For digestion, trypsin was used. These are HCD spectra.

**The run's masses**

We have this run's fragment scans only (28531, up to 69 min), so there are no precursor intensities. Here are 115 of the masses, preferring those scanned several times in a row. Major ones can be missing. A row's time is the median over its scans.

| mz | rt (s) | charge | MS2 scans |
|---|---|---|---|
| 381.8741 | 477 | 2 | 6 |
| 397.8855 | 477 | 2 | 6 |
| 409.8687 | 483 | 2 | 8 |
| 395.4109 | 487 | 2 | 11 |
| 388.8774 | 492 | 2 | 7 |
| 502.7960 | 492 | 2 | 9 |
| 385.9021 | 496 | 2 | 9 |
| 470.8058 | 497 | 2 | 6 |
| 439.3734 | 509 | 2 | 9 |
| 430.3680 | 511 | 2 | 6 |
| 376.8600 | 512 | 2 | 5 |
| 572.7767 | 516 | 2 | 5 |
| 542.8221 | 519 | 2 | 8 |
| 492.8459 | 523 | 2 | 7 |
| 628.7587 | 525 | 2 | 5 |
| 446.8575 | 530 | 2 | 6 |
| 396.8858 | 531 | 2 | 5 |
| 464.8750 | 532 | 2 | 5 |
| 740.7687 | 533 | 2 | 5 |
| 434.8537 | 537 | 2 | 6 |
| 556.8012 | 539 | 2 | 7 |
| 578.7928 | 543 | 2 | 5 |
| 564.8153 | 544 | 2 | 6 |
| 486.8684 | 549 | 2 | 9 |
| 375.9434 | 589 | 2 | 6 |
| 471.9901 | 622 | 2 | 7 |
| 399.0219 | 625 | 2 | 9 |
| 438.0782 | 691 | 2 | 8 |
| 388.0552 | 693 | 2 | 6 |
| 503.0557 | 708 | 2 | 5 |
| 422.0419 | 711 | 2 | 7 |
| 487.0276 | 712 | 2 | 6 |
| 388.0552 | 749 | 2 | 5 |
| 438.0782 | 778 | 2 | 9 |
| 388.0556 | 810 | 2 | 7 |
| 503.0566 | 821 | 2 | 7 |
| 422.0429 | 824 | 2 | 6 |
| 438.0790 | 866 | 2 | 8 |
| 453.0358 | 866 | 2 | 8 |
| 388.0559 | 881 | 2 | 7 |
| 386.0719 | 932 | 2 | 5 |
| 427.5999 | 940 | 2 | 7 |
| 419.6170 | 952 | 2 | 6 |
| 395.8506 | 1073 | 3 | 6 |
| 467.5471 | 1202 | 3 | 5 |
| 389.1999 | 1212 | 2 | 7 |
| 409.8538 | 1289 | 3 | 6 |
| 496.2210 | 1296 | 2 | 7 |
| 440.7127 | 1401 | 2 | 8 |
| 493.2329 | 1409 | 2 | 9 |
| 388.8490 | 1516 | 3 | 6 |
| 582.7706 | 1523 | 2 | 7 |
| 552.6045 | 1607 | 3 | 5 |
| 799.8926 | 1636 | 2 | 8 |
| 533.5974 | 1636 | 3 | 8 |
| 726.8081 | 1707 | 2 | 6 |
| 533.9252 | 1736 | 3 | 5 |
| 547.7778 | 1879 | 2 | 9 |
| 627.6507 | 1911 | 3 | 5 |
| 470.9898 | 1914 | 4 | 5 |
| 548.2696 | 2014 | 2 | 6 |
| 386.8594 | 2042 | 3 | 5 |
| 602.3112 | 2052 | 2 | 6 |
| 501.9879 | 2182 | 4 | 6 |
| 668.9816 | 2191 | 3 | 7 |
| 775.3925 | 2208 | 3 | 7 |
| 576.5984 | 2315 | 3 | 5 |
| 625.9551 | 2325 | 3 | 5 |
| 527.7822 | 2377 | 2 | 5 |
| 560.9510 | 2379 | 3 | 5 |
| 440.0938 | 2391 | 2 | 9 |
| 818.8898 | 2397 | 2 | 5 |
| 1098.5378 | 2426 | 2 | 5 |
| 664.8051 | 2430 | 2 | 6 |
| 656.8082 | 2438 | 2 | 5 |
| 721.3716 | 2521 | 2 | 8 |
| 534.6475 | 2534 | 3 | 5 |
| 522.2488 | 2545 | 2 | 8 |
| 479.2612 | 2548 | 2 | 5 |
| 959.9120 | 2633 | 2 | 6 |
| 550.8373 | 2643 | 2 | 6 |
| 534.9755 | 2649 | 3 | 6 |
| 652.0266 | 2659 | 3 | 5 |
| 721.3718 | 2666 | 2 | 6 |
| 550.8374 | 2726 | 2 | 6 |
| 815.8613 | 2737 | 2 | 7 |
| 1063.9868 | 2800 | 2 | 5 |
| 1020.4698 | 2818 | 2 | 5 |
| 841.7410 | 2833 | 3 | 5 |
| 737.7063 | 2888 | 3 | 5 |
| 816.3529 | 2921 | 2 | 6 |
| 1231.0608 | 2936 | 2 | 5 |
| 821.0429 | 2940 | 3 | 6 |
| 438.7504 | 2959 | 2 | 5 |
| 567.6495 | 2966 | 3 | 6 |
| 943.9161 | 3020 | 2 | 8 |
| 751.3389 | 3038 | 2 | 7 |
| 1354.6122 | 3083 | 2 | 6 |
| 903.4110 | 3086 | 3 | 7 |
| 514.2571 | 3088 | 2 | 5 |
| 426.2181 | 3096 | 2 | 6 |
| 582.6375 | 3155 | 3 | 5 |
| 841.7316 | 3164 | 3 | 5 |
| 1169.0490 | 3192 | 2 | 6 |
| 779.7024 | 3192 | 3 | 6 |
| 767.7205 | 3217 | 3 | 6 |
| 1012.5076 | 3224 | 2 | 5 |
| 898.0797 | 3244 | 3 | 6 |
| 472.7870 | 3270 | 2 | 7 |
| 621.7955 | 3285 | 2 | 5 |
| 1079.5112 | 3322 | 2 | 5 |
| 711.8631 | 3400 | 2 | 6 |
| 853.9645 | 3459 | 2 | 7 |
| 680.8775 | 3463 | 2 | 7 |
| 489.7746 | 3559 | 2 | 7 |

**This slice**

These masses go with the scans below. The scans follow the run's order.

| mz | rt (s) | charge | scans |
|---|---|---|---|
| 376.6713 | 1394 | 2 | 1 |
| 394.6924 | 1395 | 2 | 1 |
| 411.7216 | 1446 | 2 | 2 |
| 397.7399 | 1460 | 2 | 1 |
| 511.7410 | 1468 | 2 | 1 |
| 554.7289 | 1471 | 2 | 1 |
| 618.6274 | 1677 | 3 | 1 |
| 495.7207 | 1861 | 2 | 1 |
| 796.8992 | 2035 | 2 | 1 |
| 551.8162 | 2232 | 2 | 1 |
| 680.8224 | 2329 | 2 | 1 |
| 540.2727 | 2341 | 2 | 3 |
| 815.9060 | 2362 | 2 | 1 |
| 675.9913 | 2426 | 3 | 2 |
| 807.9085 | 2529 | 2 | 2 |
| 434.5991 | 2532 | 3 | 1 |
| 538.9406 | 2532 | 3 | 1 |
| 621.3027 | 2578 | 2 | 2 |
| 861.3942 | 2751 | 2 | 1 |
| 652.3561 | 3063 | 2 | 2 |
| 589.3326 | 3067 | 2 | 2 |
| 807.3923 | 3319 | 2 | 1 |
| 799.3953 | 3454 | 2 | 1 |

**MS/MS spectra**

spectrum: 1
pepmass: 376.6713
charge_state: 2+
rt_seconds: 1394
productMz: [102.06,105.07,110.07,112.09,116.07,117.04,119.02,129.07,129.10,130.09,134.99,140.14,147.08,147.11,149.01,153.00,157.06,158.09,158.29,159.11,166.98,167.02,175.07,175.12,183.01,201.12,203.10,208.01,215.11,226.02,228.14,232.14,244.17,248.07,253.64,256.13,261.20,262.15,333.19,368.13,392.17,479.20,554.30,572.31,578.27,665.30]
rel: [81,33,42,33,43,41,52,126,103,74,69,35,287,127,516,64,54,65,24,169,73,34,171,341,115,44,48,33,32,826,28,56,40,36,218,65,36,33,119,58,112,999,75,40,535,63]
Ranked matches:
1. SSVSC(cam)GR (prob. 99%)
Ion assignments: 112.09: Imm-R-NH3, 147.08: a2, 157.06: b2-H2O, 158.09: y1-NH3, 175.07: b2, 175.12: y1, 215.11: y2-NH3, 232.14: y2, 248.07: int(SC(cam)), 256.13: b3-H2O, 392.17: y3, 479.20: y4, 578.27: y5, 665.30: y6

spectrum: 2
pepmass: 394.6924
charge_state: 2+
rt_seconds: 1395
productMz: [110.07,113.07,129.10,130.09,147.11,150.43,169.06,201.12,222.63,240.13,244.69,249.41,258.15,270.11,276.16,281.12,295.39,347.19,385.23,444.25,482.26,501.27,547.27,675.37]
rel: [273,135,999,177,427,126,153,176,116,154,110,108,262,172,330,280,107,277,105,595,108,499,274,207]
Ranked matches:
1. EGTGPAEK (prob. 95%)
Ion assignments: 129.10: y1-H2O, 130.09: y1-NH3, 147.11: y1, 169.06: b2-H2O, 222.63: y4²⁺, 258.15: y2-H2O, 270.11: b3-H2O, 276.16: y2, 347.19: y3, 444.25: y4, 501.27: y5

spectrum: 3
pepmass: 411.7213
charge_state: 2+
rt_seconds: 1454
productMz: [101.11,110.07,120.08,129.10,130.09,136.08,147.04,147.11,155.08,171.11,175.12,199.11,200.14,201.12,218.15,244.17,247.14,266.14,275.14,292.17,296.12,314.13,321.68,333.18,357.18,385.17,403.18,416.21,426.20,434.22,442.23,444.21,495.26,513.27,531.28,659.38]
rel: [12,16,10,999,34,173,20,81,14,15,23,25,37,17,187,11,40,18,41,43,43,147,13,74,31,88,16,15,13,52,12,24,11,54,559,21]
Ranked matches:
1. YKPTDAK (prob. 98%)
Ion assignments: 101.11: Imm-K, 129.10: y1-H2O, 130.09: y1-NH3, 136.08: Imm-Y, 147.11: y1, 171.11: int(PT-CO), 199.11: int(PT), 200.14: y2-H2O, 201.12: y2-NH3, 218.15: y2, 266.14: y5²⁺, 275.14: b2-NH3, 292.17: b2, 296.12: int(PTD-H2O), 314.13: int(PTD), 321.68: y6-NH3²⁺, 333.18: y3, 385.17: int(PTDA), 416.21: y4-H2O, 434.22: y4, 442.23: int(KPTD), 513.27: y5-H2O, 531.28: y5, 659.38: y6

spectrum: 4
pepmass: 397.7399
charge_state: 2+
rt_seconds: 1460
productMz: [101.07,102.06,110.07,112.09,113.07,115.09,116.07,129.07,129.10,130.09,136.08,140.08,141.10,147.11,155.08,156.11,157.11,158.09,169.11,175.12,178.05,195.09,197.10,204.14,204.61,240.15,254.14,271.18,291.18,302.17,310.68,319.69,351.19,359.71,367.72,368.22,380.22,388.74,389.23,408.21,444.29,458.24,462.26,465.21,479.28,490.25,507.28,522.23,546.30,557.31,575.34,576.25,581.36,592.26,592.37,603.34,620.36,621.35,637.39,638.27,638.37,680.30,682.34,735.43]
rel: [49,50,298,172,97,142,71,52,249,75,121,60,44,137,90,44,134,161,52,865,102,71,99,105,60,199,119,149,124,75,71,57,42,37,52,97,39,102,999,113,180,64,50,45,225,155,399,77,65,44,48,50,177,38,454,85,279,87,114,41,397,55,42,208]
Ranked matches:
1. RGHGVLR (prob. 99%)
Ion assignments: 110.07: Imm-H, 112.09: Imm-R-NH3, 157.11: y1-H2O, 158.09: y1-NH3, 175.12: y1, 195.09: int(GH), 197.10: b2-NH3, 204.61: b4²⁺, 254.14: b5²⁺, 271.18: y2-NH3, 291.18: y5²⁺, 302.17: b6-NH3²⁺, 310.68: b6²⁺, 319.69: y6²⁺, 351.19: b3, 388.74: p-H2O²⁺, 389.23: p-NH3²⁺, 408.21: b4, 444.29: y4, 479.28: a5, 490.25: b5-NH3, 507.28: b5, 581.36: y5, 592.37: a6, 603.34: b6-NH3, 620.36: b6, 638.37: y6

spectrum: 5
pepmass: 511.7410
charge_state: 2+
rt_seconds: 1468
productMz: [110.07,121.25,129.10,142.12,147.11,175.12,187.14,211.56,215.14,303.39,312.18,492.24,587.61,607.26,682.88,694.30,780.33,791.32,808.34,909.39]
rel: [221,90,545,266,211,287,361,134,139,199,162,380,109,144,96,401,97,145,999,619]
Ranked matches:
1. ITNSDTSER (prob. 99%)
Ion assignments: 175.12: y1, 187.14: a2, 215.14: b2, 492.24: y4, 694.30: y6, 791.32: y7-NH3, 808.34: y7, 909.39: y8

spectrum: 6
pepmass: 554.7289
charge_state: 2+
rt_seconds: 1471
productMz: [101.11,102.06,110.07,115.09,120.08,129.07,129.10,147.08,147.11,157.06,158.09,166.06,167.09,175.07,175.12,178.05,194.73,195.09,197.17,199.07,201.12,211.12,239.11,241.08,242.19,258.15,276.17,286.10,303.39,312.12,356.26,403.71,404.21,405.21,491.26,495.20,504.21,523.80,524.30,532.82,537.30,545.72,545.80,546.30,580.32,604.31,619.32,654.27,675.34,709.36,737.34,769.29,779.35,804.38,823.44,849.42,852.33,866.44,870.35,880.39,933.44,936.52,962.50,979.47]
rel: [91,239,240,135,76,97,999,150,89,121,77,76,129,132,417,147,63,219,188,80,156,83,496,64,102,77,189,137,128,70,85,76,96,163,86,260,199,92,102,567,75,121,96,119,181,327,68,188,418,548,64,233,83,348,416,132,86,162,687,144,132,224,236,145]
Ranked matches:
1. THTDC(cam)MTSR (prob. 99%)
Ion assignments: 110.07: Imm-H, 158.09: y1-NH3, 175.12: y1, 211.12: a2, 239.11: b2, 495.20: y8-H2O²⁺, 504.21: y8²⁺, 545.72: p-H2O²⁺, 654.27: y5, 769.29: y6, 852.33: y7-H2O, 870.35: y7

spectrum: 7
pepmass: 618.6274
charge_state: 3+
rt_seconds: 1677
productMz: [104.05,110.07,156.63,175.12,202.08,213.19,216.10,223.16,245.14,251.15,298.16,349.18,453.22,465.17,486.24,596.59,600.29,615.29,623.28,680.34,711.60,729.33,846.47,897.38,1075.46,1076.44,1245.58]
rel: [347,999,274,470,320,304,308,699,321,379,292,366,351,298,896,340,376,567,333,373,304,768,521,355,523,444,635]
Ranked matches:
1. SN(deam)RHIAVTNMNEHSSR (prob. 90%)
Ion assignments: 104.05: Imm-M, 110.07: Imm-H, 175.12: y1, 216.10: int(TN), 223.16: int(HI-CO), 251.15: int(HI), 349.18: y3, 486.24: y4, 615.29: y5, 623.28: y11²⁺, 680.34: b6, 729.33: y6, 1075.46: y9, 1245.58: y11

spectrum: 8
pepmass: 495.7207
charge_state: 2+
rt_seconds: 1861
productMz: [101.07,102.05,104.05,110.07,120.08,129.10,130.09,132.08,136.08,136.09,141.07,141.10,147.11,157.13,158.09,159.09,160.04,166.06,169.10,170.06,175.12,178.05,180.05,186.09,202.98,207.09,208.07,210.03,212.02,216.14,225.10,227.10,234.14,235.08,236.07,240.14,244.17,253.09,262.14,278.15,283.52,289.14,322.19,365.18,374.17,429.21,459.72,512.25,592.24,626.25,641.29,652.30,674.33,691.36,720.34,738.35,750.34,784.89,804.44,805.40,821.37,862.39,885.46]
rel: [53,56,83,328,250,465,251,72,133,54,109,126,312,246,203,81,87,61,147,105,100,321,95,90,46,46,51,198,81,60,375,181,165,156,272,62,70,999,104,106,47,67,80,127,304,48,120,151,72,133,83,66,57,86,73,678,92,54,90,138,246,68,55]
Ranked matches:
1. DHPEFMSK (prob. 99%)
Ion assignments: 102.05: Imm-E, 104.05: Imm-M, 110.07: Imm-H, 120.08: Imm-F, 129.10: y1-H2O, 130.09: y1-NH3, 147.11: y1, 216.14: y2-H2O, 225.10: a2, 227.10: int(PE), 234.14: y2, 235.08: b2-H2O, 253.09: b2, 365.18: y3, 374.17: int(PEF), 512.25: y4, 592.24: int(PEFMS), 626.25: b5, 641.29: y5, 720.34: y6-H2O, 738.35: y6

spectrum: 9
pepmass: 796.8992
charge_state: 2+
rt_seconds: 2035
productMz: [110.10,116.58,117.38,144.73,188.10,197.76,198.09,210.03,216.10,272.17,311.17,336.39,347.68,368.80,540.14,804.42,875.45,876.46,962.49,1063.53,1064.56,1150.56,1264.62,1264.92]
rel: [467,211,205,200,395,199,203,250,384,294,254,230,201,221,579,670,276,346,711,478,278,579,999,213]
Ranked matches:
1. NTLNSTSAGSSSTLPR (prob. 99%)
Ion assignments: 188.10: a2, 198.09: b2-H2O, 216.10: b2, 272.17: y2, 311.17: b3-H2O, 804.42: y8, 875.45: y9, 962.49: y10, 1063.53: y11, 1150.56: y12, 1264.62: y13

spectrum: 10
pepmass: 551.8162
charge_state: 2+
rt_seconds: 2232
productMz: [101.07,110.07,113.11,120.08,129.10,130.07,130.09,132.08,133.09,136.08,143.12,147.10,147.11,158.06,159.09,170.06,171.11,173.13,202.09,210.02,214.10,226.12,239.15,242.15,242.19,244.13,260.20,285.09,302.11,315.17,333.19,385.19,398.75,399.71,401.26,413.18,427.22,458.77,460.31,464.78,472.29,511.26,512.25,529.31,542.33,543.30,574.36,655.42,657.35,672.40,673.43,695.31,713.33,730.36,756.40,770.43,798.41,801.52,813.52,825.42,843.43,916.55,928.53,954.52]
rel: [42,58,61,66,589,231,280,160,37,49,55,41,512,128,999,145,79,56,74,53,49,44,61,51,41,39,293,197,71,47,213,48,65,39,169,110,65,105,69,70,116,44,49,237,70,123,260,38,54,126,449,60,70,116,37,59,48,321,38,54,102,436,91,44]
Ranked matches:
1. WDKVNSIIK (prob. 99%)
Ion assignments: 129.10: y1-H2O, 130.09: y1-NH3, 147.11: y1, 159.09: Imm-W, 242.19: y2-H2O, 244.13: int(DK), 260.20: y2, 302.11: b2, 315.17: int(NSI), 401.26: y7²⁺, 413.18: b3-NH3, 458.77: y8²⁺, 460.31: y4, 511.26: b4-H2O, 512.25: b4-NH3, 543.30: p-NH3²⁺, 574.36: y5, 655.42: y6-H2O, 673.43: y6, 713.33: b6-NH3, 730.36: b6, 801.52: y7, 825.42: b7-H2O, 843.43: b7, 916.55: y8

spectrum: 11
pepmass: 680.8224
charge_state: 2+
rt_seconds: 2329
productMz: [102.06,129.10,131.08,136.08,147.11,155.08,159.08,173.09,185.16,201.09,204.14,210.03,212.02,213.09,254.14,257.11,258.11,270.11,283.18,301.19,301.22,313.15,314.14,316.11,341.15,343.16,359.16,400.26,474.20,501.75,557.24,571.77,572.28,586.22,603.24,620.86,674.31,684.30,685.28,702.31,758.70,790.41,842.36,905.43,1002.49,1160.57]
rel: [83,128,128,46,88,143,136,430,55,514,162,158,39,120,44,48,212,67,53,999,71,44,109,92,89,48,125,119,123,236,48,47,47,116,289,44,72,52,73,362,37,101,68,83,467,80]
Ranked matches:
1. AEGTPDFNEVPGK (prob. 99%)
Ion assignments: 102.06: Imm-E, 129.10: y1-H2O, 131.08: int(GT-CO), 147.11: y1, 155.08: int(PG), 159.08: int(GT), 173.09: a2, 201.09: b2, 204.14: y2, 213.09: int(PD), 258.11: b3, 283.18: y3-H2O, 301.19: y3, 314.14: int(TPD), 341.15: b4-H2O, 343.16: int(NEV), 359.16: b4, 400.26: y4, 474.20: int(PDFN), 501.75: y9²⁺, 571.77: y11-H2O²⁺, 572.28: y11-H2O²⁺ isotope, 603.24: int(PDFNE), 702.31: int(PDFNEV), 790.41: y7, 905.43: y8, 1002.49: y9

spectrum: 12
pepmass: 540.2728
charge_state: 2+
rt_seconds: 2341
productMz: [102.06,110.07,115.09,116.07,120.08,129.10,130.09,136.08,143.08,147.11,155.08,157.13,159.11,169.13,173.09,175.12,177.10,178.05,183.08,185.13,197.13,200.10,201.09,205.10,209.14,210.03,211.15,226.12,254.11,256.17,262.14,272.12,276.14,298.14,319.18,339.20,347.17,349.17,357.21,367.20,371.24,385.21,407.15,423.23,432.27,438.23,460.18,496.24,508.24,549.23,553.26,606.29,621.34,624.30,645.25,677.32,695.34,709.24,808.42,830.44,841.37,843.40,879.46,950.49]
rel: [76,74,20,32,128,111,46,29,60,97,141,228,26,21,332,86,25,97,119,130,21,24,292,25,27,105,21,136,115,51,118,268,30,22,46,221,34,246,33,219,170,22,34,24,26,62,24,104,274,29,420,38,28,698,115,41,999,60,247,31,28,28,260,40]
Ranked matches:
1. EAALAAGFSDK (prob. 99%)
Ion assignments: 102.06: a1, 115.09: int(AA-CO), 120.08: Imm-F, 129.10: y1-H2O, 130.09: y1-NH3, 143.08: int(AA), 147.11: y1, 157.13: int(AL-CO), 173.09: a2, 177.10: int(GF-CO), 183.08: b2-H2O, 185.13: int(AL), 200.10: int(AAG), 201.09: b2, 205.10: int(GF), 254.11: b3-H2O, 256.17: int(AAL), 262.14: y2, 272.12: b3, 276.14: int(AGF), 347.17: int(AAGF), 349.17: y3, 357.21: a4, 367.20: b4-H2O, 385.21: b4, 407.15: int(GFSD), 438.23: b5-H2O, 496.24: y4, 553.26: y5, 606.29: y6-H2O, 624.30: y6, 677.32: y7-H2O, 695.34: y7, 808.42: y8, 879.46: y9, 950.49: y10

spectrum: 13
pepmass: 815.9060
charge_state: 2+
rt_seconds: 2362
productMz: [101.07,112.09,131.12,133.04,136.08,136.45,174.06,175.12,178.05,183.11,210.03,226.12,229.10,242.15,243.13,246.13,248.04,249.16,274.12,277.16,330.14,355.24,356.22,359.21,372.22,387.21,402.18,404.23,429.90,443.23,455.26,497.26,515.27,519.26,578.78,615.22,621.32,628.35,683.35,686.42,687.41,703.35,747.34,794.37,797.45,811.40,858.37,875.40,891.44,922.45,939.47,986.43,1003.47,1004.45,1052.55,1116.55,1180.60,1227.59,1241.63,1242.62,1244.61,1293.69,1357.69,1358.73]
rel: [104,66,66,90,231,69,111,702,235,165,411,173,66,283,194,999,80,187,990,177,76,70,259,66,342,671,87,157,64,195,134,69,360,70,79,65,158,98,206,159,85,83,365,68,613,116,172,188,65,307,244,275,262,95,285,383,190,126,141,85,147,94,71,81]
Ranked matches:
1. C(cam)LLQIQQGGNM(ox)PQK (prob. 99%)
Ion assignments: 101.07: Imm-Q, 133.04: a1, 226.12: int(PQ), 242.15: int(LQ), 246.13: a2, 274.12: b2, 355.24: int(LLQ), 359.21: a3, 372.22: y3, 387.21: b3, 455.26: y4-CH4SO, 497.26: b4-H2O, 515.27: b4, 519.26: y4, 628.35: b5, 683.35: y7-CH4SO, 747.34: y7, 858.37: y8-NH3, 875.40: y8, 939.47: y9-CH4SO, 986.43: y9-NH3, 1003.47: y9, 1052.55: y10-CH4SO, 1116.55: y10, 1180.60: y11-CH4SO, 1227.59: y11-NH3, 1244.61: y11, 1293.69: y12-CH4SO, 1357.69: y12

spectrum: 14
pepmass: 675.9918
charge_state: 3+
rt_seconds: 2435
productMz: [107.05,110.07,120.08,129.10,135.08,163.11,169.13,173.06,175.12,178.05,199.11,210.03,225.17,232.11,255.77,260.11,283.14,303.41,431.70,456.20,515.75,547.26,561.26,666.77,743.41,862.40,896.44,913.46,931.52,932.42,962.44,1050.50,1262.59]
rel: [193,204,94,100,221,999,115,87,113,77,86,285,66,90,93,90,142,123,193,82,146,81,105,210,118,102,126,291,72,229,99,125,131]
Ranked matches: unknown

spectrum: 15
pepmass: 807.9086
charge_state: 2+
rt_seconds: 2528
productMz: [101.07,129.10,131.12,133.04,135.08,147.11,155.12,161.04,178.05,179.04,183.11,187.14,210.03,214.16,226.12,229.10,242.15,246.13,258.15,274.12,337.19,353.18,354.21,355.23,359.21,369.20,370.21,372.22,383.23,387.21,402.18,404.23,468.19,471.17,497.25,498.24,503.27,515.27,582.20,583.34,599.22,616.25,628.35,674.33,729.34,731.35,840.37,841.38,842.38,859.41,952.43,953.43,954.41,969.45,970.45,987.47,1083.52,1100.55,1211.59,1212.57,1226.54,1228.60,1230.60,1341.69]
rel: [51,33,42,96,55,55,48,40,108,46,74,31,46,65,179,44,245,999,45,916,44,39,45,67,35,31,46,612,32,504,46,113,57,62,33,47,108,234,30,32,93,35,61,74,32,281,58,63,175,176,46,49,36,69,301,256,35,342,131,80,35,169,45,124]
Compared with scan 13, the neutral mass is about 15.99 Da lighter. The peaks in common include that scan's b2, b3, b4, b5 and y3. Shifted by that mass: that scan's y4 to 503.27, y7 to 731.35, y8 to 859.41, y9 to 987.47, y10 to 1100.55.
Ranked matches:
1. C(cam)LLQIQQGGNMPQK (prob. 99%)
Ion assignments: 101.07: Imm-Q, 129.10: y1-H2O, 133.04: a1, 147.11: y1, 214.16: int(LQ-CO), 226.12: int(PQ), 229.10: int(MP), 242.15: int(LQ), 246.13: a2, 258.15: y2-NH3, 274.12: b2, 354.21: y3-H2O, 355.23: int(LLQ), 359.21: a3, 369.20: b3-H2O, 372.22: y3, 387.21: b3, 497.25: b4-H2O, 498.24: b4-NH3, 503.27: y4, 515.27: b4, 628.35: b5, 674.33: y6, 731.35: y7, 842.38: y8-NH3, 859.41: y8, 970.45: y9-NH3, 987.47: y9, 1083.52: y10-NH3, 1100.55: y10, 1211.59: y11-NH3, 1228.60: y11, 1341.69: y12

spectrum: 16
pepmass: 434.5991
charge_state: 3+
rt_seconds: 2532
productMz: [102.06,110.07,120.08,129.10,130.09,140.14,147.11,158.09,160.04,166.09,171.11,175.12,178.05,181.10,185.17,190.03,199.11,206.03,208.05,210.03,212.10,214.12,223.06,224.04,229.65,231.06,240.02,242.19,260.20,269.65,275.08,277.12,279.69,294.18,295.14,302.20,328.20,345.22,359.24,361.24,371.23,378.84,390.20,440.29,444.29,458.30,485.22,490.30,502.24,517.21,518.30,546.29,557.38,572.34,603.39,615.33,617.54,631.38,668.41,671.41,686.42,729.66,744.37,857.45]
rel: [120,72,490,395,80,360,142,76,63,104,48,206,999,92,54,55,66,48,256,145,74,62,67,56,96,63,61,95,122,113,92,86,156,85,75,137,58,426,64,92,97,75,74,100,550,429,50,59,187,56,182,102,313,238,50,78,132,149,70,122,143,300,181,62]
Ranked matches:
1. LKEFIVNPTLK (prob. 99%)
Ion assignments: 102.06: Imm-E, 120.08: Imm-F, 129.10: y1-H2O, 130.09: y1-NH3, 147.11: y1, 229.65: y4²⁺, 242.19: b2, 260.20: y2, 361.24: y3, 371.23: b3, 390.20: int(EFI), 440.29: y4-H2O, 458.30: y4, 490.30: a4, 518.30: b4, 572.34: y5, 603.39: a5, 631.38: b5, 671.41: y6
Another precursor seems to contribute: KVNC(cam)LEIVGLR [z=3] - 175.12: y1, 345.22: y3, 444.29: y4, 502.24: b4, 557.38: y5, 615.33: b5, 686.42: y6, 744.37: b6

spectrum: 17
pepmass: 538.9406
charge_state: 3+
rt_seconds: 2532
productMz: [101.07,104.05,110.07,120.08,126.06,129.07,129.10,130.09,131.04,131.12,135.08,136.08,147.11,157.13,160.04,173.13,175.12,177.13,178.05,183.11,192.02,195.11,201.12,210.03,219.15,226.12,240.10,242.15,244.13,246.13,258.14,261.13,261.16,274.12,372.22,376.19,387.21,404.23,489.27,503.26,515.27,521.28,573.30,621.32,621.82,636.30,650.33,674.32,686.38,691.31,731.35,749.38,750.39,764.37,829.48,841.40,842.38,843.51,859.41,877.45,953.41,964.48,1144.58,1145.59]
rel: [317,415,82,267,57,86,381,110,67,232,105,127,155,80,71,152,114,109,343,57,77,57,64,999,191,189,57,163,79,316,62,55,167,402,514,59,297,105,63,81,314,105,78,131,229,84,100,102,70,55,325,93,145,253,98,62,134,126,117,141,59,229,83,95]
The same neutral mass as scan 15, at another charge and at about the same time. Shared peaks include scan 15's b3, b4, y1, y3, y4, y6, y7 and y8.
Ranked matches:
1. C(cam)LLQIQQGGNMPQK (prob. 99%)
Ion assignments: 101.07: Imm-Q, 104.05: Imm-M, 129.10: y1-H2O, 130.09: y1-NH3, 147.11: y1, 246.13: a2, 274.12: b2, 372.22: y3, 387.21: b3, 503.26: y4, 515.27: b4, 674.32: y6, 731.35: y7, 842.38: y8-NH3, 859.41: y8
Another precursor seems to contribute: ISLNEAQFR [z=2] - 175.12: y1, 201.12: b2, 521.28: y4, 650.33: y5, 764.37: y6, 877.45: y7, 964.48: y8

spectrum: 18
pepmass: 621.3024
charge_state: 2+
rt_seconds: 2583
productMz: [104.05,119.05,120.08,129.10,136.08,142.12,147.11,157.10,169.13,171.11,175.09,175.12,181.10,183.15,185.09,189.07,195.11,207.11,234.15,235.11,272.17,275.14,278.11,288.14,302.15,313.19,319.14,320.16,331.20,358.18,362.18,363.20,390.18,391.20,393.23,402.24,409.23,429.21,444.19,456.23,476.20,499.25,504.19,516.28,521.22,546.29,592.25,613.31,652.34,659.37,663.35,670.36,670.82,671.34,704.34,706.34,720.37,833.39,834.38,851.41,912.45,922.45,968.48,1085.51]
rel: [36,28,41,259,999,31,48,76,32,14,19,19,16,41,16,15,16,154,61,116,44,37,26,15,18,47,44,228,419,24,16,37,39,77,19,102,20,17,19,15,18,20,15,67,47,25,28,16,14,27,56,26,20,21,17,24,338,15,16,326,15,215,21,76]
Ranked matches:
1. GVYAMGFNAPSK (prob. 99%)
Ion assignments: 104.05: Imm-M, 120.08: Imm-F, 129.10: a2, 136.08: Imm-Y, 147.11: y1, 157.10: b2, 185.09: int(PS), 189.07: int(MG), 207.11: int(YA-CO), 234.15: y2, 235.11: int(YA), 302.15: b3-H2O, 313.19: y3-H2O, 319.14: int(GFN), 320.16: b3, 331.20: y3, 363.20: a4, 390.18: int(GFNA), 391.20: b4, 402.24: y4, 499.25: y5-NH3, 516.28: y5, 663.35: y6, 720.37: y7, 834.38: y8-NH3, 851.41: y8, 922.45: y9, 1085.51: y10

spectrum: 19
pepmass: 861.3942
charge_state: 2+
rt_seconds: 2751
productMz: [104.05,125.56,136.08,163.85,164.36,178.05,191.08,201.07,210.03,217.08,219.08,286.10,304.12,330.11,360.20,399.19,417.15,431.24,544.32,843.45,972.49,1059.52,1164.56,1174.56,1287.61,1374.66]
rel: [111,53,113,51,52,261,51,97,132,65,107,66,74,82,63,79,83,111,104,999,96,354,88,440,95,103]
Ranked matches:
1. MSESLDSEPAMLAGGAR (prob. 99%)
Ion assignments: 104.05: Imm-M, 191.08: a2, 201.07: b2-H2O, 217.08: int(SE), 219.08: b2, 286.10: int(SES-H2O), 304.12: int(SES), 330.11: b3-H2O, 360.20: y4, 417.15: b4-H2O, 431.24: y5, 544.32: y6, 843.45: y9, 972.49: y10, 1059.52: y11, 1174.56: y12, 1374.66: y14

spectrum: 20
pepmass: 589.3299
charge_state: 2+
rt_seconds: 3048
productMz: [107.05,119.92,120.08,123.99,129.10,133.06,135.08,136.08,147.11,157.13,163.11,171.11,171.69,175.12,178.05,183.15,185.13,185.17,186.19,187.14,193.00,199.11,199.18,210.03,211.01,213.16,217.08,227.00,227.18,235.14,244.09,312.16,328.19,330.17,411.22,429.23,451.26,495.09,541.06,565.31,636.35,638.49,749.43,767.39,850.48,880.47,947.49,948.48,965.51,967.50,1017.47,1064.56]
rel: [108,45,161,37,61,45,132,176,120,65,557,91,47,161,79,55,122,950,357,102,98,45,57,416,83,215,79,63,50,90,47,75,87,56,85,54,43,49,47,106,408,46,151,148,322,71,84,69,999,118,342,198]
Ranked matches:
1. IVDTLANYLR (prob. 99%)
Ion assignments: 136.08: Imm-Y, 157.13: int(LA-CO), 175.12: y1, 185.13: int(LA), 185.17: a2, 213.16: b2, 217.08: int(DT), 312.16: int(DTL-H2O), 328.19: b3, 330.17: int(DTL), 411.22: b4-H2O, 429.23: b4, 451.26: y3, 565.31: y4, 636.35: y5, 749.43: y6, 850.48: y7, 947.49: y8-H2O, 948.48: y8-NH3, 965.51: y8

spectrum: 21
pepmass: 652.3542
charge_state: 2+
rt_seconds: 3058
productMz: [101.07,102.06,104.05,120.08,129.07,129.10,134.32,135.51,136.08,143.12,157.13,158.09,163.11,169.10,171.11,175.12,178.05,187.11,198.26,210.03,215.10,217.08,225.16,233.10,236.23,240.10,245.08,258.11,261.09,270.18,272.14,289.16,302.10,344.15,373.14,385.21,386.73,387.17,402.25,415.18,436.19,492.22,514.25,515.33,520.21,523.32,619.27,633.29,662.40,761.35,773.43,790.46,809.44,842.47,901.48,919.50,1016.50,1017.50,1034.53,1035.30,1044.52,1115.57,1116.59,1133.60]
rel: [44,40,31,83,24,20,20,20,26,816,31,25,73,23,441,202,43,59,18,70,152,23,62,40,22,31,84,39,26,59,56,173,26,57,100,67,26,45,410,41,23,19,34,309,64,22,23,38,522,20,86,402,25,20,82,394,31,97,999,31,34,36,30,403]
Ranked matches:
1. GIVDEQFILNR (prob. 99%)
Ion assignments: 101.07: Imm-Q, 102.06: Imm-E, 120.08: Imm-F, 143.12: a2, 158.09: y1-NH3, 171.11: b2, 175.12: y1, 187.11: int(VD-CO), 215.10: int(VD), 217.08: int(DE-CO), 240.10: int(EQ-H2O), 245.08: int(DE), 258.11: int(EQ), 270.18: b3, 272.14: y2-NH3, 289.16: y2, 344.15: int(VDE), 373.14: int(DEQ), 402.25: y3, 514.25: b5, 515.33: y4, 520.21: int(DEQF), 662.40: y5, 773.43: y6-NH3, 790.46: y6, 901.48: y7-H2O, 919.50: y7, 1017.50: y8-NH3, 1034.53: y8, 1133.60: y9

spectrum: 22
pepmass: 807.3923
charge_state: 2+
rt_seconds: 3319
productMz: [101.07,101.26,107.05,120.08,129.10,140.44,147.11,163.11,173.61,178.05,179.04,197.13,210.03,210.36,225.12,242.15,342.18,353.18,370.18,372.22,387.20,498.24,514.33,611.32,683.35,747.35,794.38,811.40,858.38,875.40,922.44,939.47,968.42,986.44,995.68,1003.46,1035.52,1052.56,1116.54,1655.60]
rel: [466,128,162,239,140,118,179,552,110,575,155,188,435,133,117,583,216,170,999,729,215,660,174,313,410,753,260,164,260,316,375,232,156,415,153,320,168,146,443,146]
Compared with scan 13, this peptide measures about 17.03 Da lighter. Recurring here: scan 13's y3, y7, y8, y9 and y10. Moved by the same mass: scan 13's b3 to 370.18, b4 to 498.24, b5 to 611.32.
Ranked matches:
1. C(pyrocam)LLQIQQGGNM(ox)PQK (prob. 70%)
2. none of these (prob. 30%)
Ion assignments: 101.07: Imm-Q, 129.10: y1-H2O, 147.11: y1, 242.15: int(LQ), 342.18: a3, 370.18: b3, 372.22: y3, 498.24: b4, 611.32: b5, 683.35: y7-CH4SO, 747.35: y7, 858.38: y8-NH3, 875.40: y8, 939.47: y9-CH4SO, 986.44: y9-NH3, 1003.46: y9, 1116.54: y10

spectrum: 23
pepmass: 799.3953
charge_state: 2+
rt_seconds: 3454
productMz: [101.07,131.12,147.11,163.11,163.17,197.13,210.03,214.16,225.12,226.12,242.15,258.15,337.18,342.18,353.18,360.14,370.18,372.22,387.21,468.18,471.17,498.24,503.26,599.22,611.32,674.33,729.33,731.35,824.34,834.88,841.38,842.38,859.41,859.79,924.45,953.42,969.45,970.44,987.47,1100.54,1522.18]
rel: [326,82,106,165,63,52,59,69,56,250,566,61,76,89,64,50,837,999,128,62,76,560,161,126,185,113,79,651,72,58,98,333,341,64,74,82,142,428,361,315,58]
Compared with scan 17, this peptide measures about 17.02 Da lighter. The peaks in common include that scan's y1, y3, y4, y6, y7 and y8. Shifted by that mass: scan 17's b3 to 370.18, b4 to 498.24.
Ranked matches:
1. C(pyrocam)LLQIQQGGNMPQK (prob. 70%)
2. none of these (prob. 30%)
Ion assignments: 101.07: Imm-Q, 147.11: y1, 214.16: int(LQ-CO), 226.12: int(PQ), 242.15: int(LQ), 342.18: a3, 360.14: int(GGNM), 370.18: b3, 372.22: y3, 498.24: b4, 503.26: y4, 611.32: b5, 674.33: y6, 731.35: y7, 842.38: y8-NH3, 859.41: y8, 924.45: b8, 970.44: y9-NH3, 987.47: y9

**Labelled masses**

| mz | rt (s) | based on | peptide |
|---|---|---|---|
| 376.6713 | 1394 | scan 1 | SSVSC(cam)GR |
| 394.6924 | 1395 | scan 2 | EGTGPAEK |
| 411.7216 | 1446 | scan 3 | YKPTDAK |
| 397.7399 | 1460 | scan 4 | RGHGVLR |
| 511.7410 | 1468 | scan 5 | ITNSDTSER |
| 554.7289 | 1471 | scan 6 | THTDC(cam)MTSR |
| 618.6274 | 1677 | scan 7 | SN(deam)RHIAVTNMNEHSSR |
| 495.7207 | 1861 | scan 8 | DHPEFMSK |
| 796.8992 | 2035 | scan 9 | NTLNSTSAGSSSTLPR |
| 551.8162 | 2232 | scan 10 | WDKVNSIIK |
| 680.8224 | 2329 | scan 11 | AEGTPDFNEVPGK |
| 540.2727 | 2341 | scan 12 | EAALAAGFSDK |
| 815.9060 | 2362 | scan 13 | C(cam)LLQIQQGGNM(ox)PQK |
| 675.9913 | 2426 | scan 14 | unknown |
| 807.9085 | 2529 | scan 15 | C(cam)LLQIQQGGNMPQK |
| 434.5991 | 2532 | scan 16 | LKEFIVNPTLK |
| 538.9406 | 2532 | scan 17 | C(cam)LLQIQQGGNMPQK |
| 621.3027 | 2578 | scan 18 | GVYAMGFNAPSK |
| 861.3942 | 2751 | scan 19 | MSESLDSEPAMLAGGAR |
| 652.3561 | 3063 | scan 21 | GIVDEQFILNR |
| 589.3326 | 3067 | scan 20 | IVDTLANYLR |
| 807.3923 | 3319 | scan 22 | C(pyrocam)LLQIQQGGNM(ox)PQK (uncertain) |
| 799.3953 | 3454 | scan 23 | C(pyrocam)LLQIQQGGNMPQK (uncertain) |